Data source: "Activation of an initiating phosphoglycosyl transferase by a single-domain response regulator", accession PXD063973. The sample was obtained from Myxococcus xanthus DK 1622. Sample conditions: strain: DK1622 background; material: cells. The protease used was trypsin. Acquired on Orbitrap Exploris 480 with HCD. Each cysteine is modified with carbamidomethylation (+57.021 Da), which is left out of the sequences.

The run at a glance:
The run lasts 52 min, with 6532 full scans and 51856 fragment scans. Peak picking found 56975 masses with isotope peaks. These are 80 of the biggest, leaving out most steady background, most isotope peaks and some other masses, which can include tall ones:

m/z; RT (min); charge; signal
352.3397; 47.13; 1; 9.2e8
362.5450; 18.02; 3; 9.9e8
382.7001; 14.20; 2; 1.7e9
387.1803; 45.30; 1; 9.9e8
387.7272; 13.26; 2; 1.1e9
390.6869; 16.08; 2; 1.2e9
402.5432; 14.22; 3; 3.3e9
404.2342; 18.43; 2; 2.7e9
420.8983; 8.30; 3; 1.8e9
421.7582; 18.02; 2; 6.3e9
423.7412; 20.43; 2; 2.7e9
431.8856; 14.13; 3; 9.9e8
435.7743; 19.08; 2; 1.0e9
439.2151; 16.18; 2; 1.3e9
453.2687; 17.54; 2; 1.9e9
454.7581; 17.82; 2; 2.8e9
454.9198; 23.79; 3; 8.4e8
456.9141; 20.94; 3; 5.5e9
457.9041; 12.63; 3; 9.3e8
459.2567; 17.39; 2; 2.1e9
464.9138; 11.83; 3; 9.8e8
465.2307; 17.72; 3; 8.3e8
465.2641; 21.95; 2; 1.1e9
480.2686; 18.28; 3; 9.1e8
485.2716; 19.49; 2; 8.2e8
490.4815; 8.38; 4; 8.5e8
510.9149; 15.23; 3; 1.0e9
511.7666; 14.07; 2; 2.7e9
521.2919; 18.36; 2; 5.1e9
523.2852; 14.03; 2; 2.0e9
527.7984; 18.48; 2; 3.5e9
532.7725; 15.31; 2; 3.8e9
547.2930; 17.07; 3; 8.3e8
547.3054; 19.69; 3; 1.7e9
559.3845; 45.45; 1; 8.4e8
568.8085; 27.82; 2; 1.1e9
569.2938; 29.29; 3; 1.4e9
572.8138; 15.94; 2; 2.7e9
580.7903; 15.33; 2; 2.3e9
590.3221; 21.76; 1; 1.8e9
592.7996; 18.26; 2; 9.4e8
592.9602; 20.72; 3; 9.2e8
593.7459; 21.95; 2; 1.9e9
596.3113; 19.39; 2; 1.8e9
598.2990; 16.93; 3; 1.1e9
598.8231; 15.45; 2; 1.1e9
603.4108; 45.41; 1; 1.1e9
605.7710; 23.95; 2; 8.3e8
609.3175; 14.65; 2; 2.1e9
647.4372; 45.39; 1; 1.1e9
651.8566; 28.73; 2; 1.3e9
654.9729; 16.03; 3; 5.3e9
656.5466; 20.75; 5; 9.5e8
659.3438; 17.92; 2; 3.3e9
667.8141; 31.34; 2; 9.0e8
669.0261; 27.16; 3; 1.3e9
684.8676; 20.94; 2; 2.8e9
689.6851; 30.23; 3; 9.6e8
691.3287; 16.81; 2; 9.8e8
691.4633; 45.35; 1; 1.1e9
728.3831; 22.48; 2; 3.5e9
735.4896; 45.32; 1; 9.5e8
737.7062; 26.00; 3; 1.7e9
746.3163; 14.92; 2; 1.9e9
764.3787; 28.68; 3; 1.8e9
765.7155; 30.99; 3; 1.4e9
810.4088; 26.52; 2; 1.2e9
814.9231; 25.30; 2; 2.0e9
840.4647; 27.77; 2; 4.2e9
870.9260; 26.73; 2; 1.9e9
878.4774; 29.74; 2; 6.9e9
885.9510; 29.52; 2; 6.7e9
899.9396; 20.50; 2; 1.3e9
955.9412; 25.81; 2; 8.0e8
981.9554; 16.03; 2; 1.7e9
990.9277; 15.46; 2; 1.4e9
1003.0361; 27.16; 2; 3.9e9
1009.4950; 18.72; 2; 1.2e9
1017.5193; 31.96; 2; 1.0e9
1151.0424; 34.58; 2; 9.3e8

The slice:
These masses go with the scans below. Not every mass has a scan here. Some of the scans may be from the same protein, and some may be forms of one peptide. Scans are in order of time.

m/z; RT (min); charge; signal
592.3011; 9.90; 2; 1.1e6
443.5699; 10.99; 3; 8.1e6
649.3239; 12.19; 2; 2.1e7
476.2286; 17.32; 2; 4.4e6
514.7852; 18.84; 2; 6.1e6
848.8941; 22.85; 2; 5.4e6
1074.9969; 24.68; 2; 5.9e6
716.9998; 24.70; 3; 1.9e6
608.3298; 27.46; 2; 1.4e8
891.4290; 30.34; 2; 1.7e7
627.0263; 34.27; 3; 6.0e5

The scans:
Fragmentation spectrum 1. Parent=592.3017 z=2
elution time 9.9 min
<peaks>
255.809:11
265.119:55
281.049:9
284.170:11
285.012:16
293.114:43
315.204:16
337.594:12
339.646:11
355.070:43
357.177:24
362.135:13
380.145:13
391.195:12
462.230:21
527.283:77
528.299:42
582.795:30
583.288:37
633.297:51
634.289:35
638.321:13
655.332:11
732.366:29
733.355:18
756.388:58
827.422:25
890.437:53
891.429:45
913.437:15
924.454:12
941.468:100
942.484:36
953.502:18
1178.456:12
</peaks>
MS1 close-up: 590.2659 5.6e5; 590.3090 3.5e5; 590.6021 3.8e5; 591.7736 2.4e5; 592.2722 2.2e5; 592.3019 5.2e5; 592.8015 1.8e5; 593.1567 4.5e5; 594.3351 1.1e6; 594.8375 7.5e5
Peptide: LENATQPDAPK
P(correct): 0.99
Close rivals: n/a
Source protein: Pyruvate dehydrogenase complex, E1 component, pyruvate dehydrogenase, beta subunit (pdhB, Q1D8Y7)
Peak identities: 315.204 = y3, 357.177 = b3, 462.230 = y9-18^2, 527.283 = y5, 756.388 = y7, 827.422 = y8, 941.468 = y9

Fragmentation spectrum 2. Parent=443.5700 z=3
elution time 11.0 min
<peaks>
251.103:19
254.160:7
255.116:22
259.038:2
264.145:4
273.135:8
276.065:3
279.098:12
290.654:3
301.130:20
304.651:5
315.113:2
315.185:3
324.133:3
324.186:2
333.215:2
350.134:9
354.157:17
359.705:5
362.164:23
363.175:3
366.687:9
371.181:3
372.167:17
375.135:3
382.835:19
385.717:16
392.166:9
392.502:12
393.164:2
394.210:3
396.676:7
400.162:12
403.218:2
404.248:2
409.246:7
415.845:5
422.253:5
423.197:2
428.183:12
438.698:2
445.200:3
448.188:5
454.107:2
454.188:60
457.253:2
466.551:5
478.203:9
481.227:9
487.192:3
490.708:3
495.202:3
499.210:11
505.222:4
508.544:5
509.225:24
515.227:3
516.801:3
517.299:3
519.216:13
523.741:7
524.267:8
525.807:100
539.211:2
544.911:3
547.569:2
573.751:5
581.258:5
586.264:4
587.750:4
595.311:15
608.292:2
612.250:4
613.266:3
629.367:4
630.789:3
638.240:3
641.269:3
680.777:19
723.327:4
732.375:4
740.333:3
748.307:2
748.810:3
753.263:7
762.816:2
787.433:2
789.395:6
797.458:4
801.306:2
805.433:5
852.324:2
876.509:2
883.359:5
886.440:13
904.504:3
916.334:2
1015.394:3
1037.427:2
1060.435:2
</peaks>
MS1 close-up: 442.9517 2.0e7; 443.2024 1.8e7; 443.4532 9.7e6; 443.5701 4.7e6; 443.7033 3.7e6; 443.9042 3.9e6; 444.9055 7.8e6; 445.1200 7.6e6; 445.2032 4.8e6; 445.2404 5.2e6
Peptide: YDPRPAPQASVK
P(correct): 0.90
Close rivals: n/a
Source protein: Uncharacterized protein (MXAN_2087, Q1DAK7)
Peak identities: 251.103 = a2, 279.098 = b2, 315.185 = y6^2, 333.215 = y3, 394.210 = internal-PAPQ, 404.248 = y4, 422.253 = internal-PRPA, 515.227 = b4-17, 516.801 = y10-18^2, 517.299 = y10-17^2, 525.807 = y10^2, 629.367 = y6, 797.458 = y8

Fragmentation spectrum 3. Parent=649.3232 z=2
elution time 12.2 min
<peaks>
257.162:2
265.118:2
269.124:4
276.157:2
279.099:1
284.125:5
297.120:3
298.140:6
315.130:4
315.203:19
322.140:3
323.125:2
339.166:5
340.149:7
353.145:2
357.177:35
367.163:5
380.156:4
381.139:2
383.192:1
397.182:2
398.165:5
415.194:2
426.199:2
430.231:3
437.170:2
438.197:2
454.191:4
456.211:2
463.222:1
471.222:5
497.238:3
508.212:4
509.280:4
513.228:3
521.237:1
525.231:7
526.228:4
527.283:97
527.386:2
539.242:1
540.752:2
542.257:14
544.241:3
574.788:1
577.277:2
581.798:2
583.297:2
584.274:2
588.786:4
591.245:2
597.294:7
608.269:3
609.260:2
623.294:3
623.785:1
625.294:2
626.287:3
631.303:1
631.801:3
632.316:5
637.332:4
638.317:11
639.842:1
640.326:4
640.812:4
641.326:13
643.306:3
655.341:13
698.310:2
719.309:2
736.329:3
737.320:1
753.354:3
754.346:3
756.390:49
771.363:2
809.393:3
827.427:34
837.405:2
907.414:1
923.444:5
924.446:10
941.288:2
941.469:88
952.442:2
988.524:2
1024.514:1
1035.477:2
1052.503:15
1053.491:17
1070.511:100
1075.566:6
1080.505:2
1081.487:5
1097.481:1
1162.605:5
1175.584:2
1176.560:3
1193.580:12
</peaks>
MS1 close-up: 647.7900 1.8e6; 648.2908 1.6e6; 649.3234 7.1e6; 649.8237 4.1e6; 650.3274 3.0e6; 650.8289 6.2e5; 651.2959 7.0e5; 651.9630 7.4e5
Relative to scan 1, this peptide measures about 114.04 Da heavier. Recurring here: scan 1's y3, y5, y7, y8 and y9. Moved by the same mass: scan 1's b3 to 471.222 (b4 here).
Peptide: NLENATQPDAPK
P(correct): 0.99
Close rivals: n/a
Source protein: Pyruvate dehydrogenase complex, E1 component, pyruvate dehydrogenase, beta subunit (pdhB, Q1D8Y7)
Peak identities: 284.125 = internal-PDA, 297.120 = internal-ENA-18, 315.130 = internal-ENA, 315.203 = y3, 339.166 = b3-18, 340.149 = b3-17, 357.177 = b3, 415.194 = internal-NATQ, 430.231 = y4, 454.191 = b4-17, 471.222 = b4, 525.231 = b5-17, 527.283 = y5, 542.257 = b5, 583.297 = y11-18^2, 625.294 = b6-18, 637.332 = y6-18, 638.317 = y6-17, 640.812 = parent-17^2, 643.306 = b6, 655.341 = y6, 753.354 = b7-18, 756.390 = y7, 771.363 = b7, 827.427 = y8, 924.446 = y9-17, 941.469 = y9, 1052.503 = y10-18, 1053.491 = y10-17, 1070.511 = y10

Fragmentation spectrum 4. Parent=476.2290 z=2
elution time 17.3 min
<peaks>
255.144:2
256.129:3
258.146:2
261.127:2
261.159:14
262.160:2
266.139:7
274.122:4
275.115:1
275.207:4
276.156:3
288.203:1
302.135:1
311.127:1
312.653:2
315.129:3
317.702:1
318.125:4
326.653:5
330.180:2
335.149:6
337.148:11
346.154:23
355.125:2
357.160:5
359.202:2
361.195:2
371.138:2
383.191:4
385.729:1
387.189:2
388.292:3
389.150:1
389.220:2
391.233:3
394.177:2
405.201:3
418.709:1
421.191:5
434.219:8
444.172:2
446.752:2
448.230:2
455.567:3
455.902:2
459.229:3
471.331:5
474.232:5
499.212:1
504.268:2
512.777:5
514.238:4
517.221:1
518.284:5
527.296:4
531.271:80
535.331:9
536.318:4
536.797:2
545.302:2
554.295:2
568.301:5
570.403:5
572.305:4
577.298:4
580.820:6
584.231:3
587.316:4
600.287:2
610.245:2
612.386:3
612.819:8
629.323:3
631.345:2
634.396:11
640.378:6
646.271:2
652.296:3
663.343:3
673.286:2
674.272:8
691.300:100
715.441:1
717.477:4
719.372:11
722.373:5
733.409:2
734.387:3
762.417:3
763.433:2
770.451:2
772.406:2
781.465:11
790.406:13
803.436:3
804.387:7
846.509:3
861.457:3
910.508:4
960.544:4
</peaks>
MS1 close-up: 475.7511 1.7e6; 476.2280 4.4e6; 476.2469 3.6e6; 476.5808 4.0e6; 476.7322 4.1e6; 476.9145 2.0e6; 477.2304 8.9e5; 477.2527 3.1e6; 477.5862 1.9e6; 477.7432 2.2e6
Peptide: FICPVCR
P(correct): 0.99
Close rivals: n/a
Source protein: Uncharacterized protein (MXAN_2087, Q1DAK7)
Peak identities: 261.159 = b2, 266.139 = y4^2, 274.122 = internal-IC, 318.125 = y2-17, 335.149 = y2, 346.154 = y5^2, 357.160 = internal-CPV, 421.191 = b3, 434.219 = y3, 531.271 = y4, 674.272 = y5-17, 691.300 = y5, 804.387 = y6
Another precursor seems to contribute: TTAENEFVM(+15.99)LKK, 3+, precursor 476.25. Ions: 275.207 = y2, 388.292 = y3, 535.331 = y4, 634.396 = y5, 646.271 = b6, 781.465 = y6, 910.508 = y7

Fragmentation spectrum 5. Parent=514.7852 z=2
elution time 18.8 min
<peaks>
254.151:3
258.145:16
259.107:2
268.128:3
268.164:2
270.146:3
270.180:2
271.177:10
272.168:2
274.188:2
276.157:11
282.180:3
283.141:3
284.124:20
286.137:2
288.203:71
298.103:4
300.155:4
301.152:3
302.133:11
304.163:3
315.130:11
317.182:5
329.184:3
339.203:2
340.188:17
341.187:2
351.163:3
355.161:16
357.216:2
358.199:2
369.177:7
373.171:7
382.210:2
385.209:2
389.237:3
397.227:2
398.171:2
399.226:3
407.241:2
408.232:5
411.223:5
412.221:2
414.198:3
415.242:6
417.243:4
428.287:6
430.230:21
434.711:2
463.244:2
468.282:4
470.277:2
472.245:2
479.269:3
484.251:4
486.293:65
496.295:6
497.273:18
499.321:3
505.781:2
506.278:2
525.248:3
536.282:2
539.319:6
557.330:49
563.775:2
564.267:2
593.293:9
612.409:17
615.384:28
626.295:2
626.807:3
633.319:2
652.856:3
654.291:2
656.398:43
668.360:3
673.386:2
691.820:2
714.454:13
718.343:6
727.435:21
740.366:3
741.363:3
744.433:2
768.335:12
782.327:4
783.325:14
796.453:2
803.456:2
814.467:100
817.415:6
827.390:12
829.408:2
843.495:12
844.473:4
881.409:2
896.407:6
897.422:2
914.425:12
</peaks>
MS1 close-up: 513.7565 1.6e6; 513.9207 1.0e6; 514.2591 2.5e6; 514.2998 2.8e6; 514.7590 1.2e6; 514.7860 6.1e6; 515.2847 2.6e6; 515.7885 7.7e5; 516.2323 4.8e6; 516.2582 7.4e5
Peptide: DVSAVAPLEK
P(correct): 0.99
Close rivals: n/a
Source protein: Uncharacterized protein (MXAN_2087, Q1DAK7)
Peak identities: 258.145 = y2-18, 268.164 = internal-VAP, 276.157 = y2, 282.180 = internal-APL, 284.124 = b3-18, 302.133 = b3, 329.184 = internal-SAVA, 339.203 = internal-AVAP, 340.188 = internal-PLE, 355.161 = b4-18, 357.216 = internal-VSAV, 373.171 = b4, 389.237 = y3, 399.226 = y8-17^2, 411.223 = internal-APLE, 468.282 = y4-18, 472.245 = b5, 486.293 = y4, 505.781 = parent-18^2, 506.278 = parent-17^2, 539.319 = y5-18, 557.330 = y5, 656.398 = y6, 727.435 = y7, 796.453 = y8-18, 814.467 = y8

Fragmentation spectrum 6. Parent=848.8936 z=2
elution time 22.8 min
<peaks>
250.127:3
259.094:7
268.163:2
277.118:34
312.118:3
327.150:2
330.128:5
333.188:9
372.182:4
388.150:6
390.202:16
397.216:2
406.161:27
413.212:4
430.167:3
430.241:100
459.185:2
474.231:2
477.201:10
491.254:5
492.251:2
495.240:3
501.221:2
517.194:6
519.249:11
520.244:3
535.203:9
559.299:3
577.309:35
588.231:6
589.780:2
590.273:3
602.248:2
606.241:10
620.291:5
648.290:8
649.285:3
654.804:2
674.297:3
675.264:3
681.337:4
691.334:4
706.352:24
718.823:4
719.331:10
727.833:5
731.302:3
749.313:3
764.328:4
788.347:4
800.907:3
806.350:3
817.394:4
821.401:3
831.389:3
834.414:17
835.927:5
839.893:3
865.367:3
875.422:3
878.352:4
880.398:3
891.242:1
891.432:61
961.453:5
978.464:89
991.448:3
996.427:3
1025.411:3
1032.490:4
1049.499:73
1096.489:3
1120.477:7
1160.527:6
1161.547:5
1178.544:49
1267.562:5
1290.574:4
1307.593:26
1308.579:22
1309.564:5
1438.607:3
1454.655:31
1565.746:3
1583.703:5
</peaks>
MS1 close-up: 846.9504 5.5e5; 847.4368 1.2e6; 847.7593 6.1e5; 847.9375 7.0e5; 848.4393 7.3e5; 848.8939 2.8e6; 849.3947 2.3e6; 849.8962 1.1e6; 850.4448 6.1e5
Peptide: IEFEEASGQEFPSAR
P(correct): 0.99
Close rivals: n/a
Source protein: Uncharacterized protein (MXAN_2087, Q1DAK7)
Peak identities: 259.094 = internal-EE, 277.118 = internal-EF, 312.118 = internal-EEA-18, 330.128 = internal-EEA, 333.188 = y3, 388.150 = internal-EFE-18, 390.202 = b3, 406.161 = internal-EFE, 413.212 = y4-17, 430.241 = y4, 477.201 = internal-FEEA, 491.254 = a4, 519.249 = b4, 535.203 = internal-EFEE, 559.299 = y5-18, 577.309 = y5, 589.780 = y11^2, 620.291 = a5, 648.290 = b5, 691.334 = a6, 706.352 = y6, 718.823 = y13-18^2, 719.331 = b6, 727.833 = y13^2, 788.347 = b7-18, 806.350 = b7, 817.394 = y7-17, 834.414 = y7, 839.893 = parent-18^2, 891.432 = y8, 961.453 = y9-17, 978.464 = y9, 991.448 = b9, 1032.490 = y10-17, 1049.499 = y10, 1120.477 = b10, 1160.527 = y11-18, 1178.544 = y11, 1267.562 = b11, 1290.574 = y12-17, 1307.593 = y12, 1454.655 = y13, 1583.703 = y14

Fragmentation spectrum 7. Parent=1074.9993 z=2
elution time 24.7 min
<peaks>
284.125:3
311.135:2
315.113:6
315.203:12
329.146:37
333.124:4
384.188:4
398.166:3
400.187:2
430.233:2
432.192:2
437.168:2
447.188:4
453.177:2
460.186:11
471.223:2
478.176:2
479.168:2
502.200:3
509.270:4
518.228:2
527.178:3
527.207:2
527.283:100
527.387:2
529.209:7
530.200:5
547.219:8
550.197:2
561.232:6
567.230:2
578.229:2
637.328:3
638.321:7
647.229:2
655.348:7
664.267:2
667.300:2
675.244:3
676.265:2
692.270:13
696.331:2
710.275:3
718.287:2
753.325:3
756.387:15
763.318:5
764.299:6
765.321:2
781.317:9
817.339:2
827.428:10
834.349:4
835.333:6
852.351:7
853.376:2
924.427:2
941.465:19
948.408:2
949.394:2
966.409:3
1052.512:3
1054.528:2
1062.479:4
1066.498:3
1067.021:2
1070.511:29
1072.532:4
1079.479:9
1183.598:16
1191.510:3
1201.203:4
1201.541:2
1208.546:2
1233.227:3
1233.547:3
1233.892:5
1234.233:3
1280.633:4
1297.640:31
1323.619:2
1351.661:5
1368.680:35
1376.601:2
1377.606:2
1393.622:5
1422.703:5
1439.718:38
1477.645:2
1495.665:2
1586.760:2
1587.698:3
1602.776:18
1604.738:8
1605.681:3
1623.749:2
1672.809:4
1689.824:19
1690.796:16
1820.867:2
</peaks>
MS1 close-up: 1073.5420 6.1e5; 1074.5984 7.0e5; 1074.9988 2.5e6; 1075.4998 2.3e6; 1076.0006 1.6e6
Against scan 3, this peptide measures about 851.35 Da heavier. Shared peaks include that scan's y3, y4, y5, y6, y7, y8, y9 and y10. Shifted by that mass: scan 3's b3 to 1208.546 (b11 here), b5 to 1393.622 (b13 here).
Peptide: DVNMSYAANLENATQPDAPK
P(correct): 0.99
Close rivals: n/a
Source protein: Pyruvate dehydrogenase complex, E1 component, pyruvate dehydrogenase, beta subunit (pdhB, Q1D8Y7)
Peak identities: 284.125 = internal-PDA, 311.135 = b3-18, 315.113 = internal-NMS-18, 315.203 = y3, 329.146 = b3, 333.124 = internal-NMS, 430.233 = y4, 432.192 = a4, 453.177 = internal-MSYA, 460.186 = b4, 471.223 = internal-NLEN, 509.270 = y5-18, 527.283 = y5, 529.209 = b5-18, 530.200 = b5-17, 547.219 = b5, 637.328 = y6-18, 638.321 = y6-17, 655.348 = y6, 692.270 = b6-18, 710.275 = b6, 753.325 = a7, 756.387 = y7, 763.318 = b7-18, 764.299 = b7-17, 781.317 = b7, 827.428 = y8, 834.349 = b8-18, 835.333 = b8-17, 852.351 = b8, 924.427 = y9-17, 941.465 = y9, 966.409 = b9, 1052.512 = y10-18, 1066.498 = parent-17^2, 1070.511 = y10, 1079.479 = b10, 1183.598 = y11, 1191.510 = b11-17, 1208.546 = b11, 1280.633 = y12-17, 1297.640 = y12, 1351.661 = y13-17, 1368.680 = y13, 1376.601 = b13-17, 1377.606 = b13-17 isotope, 1393.622 = b13, 1422.703 = y14-17, 1439.718 = y14, 1477.645 = b14-17, 1602.776 = y15, 1605.681 = b15-17, 1672.809 = y16-17, 1689.824 = y16, 1820.867 = y17

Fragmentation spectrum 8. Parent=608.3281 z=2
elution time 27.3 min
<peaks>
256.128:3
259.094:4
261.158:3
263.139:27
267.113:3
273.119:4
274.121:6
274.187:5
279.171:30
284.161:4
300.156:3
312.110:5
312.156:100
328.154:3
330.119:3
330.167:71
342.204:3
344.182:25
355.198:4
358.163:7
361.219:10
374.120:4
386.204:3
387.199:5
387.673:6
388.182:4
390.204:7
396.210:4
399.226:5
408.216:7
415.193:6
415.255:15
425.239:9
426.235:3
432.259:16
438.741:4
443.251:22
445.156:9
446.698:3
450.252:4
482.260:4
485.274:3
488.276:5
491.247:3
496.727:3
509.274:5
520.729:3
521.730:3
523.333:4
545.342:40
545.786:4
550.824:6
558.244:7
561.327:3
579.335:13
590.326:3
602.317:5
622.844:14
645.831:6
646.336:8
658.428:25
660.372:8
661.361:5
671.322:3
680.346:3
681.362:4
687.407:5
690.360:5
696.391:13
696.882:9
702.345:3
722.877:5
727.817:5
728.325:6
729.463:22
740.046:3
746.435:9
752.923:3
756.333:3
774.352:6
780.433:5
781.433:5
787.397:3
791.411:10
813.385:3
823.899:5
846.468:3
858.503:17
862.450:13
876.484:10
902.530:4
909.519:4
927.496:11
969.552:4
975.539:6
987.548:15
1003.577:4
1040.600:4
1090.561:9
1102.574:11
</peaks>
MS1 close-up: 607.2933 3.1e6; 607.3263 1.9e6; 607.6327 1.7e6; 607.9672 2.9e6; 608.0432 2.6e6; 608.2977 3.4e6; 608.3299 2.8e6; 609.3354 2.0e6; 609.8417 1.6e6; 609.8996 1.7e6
Peptide: LDEEAILASVR
P(correct): 0.90
Close rivals: n/a
Source protein: Pyruvate dehydrogenase complex, E1 component, pyruvate dehydrogenase, beta subunit (pdhB, Q1D8Y7)
Peak identities: 274.187 = y2, 330.167 = a3, 358.163 = b3, 361.219 = y3, 374.120 = internal-DEE, 432.259 = y4, 445.156 = internal-DEEA, 485.274 = y9-18^2, 545.342 = y5, 558.244 = b5, 658.428 = y6, 671.322 = b6, 729.463 = y7, 858.503 = y8, 969.552 = y9-18, 987.548 = y9, 1102.574 = y10

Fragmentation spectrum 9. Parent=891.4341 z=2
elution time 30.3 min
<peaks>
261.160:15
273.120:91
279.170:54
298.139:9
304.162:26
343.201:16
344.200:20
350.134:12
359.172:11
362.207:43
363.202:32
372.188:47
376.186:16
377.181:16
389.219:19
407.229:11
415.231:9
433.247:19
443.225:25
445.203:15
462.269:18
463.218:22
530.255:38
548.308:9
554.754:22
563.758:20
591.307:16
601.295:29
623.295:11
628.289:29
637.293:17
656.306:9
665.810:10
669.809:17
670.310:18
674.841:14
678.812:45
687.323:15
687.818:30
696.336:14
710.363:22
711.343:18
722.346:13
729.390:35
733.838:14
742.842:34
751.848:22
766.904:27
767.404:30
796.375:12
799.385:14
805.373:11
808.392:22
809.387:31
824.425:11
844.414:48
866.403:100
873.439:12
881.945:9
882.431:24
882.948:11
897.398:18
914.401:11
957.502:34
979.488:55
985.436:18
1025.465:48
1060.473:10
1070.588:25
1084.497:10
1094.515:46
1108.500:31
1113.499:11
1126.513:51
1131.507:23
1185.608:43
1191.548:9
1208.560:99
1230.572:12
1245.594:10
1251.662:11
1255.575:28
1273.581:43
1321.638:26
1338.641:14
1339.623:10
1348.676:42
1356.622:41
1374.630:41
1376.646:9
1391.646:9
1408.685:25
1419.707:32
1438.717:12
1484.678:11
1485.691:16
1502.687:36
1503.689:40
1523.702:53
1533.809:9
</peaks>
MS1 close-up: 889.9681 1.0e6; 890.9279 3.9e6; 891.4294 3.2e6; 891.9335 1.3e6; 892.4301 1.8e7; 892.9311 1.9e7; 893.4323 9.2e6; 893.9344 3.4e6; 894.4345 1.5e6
Peptide: no confident match
A peptide near this m/z would explain some peaks: IFDSLNDLGSMEVSTR, 2+, precursor 892.43. Ions: 261.160 = b2, 376.186 = b3, 462.269 = y4, 463.218 = b4, 591.307 = y5, 722.346 = y6, 805.373 = b7, 809.387 = y7, 866.403 = y8, 979.488 = y9, 1094.515 = y10, 1208.560 = y11, 1321.638 = y12, 1523.702 = y14

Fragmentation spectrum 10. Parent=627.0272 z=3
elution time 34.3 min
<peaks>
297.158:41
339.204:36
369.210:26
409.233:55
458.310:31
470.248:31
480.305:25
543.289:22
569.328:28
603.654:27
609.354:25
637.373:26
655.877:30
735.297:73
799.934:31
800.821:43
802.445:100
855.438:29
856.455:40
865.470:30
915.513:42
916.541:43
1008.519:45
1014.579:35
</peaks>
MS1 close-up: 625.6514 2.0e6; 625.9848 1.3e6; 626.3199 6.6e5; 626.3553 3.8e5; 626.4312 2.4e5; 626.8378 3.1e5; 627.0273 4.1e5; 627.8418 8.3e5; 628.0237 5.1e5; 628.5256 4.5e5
Peptide: VVELGAPAQVLSQELVAR
P(correct): 0.90
Close rivals: n/a
Source protein: Hemin import ATP-binding protein HmuV (hmuV, Q1DCP5)
Peak identities: 339.204 = internal-LGAP, 458.310 = y4, 569.328 = b6, 655.877 = y12^2, 802.445 = y7, 865.470 = b9, 915.513 = y8, 1014.579 = y9

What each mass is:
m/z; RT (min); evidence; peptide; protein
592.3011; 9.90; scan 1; LENATQPDAPK; pdhB
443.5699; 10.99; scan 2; YDPRPAPQASVK; Uncharacterized protein (Q1DAK7)
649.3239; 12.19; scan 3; NLENATQPDAPK; pdhB
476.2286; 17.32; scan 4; FICPVCR; Uncharacterized protein (Q1DAK7)
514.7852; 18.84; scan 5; DVSAVAPLEK; Uncharacterized protein (Q1DAK7)
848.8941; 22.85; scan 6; IEFEEASGQEFPSAR; Uncharacterized protein (Q1DAK7)
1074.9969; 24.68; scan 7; DVNMSYAANLENATQPDAPK; pdhB
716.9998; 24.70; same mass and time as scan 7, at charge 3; DVNMSYAANLENATQPDAPK; pdhB
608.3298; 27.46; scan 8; LDEEAILASVR; pdhB
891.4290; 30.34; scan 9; unassigned; -
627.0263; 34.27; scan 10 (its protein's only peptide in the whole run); VVELGAPAQVLSQELVAR; hmuV (rests on one peptide)

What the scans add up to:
- Scans 1, 3, 7 and 8: 4 peptides of Pyruvate dehydrogenase complex, E1 component, pyruvate dehydrogenase, beta subunit (pdhB, Q1D8Y7). These scans cover residues 241-251 and 295-314 of its 328 residues.
- Scans 2, 4, 5 and 6: 4 peptides of Uncharacterized protein (MXAN_2087, Q1DAK7). These scans cover residues 81-90, 153-164, 189-195 and 234-248 of its 358 residues.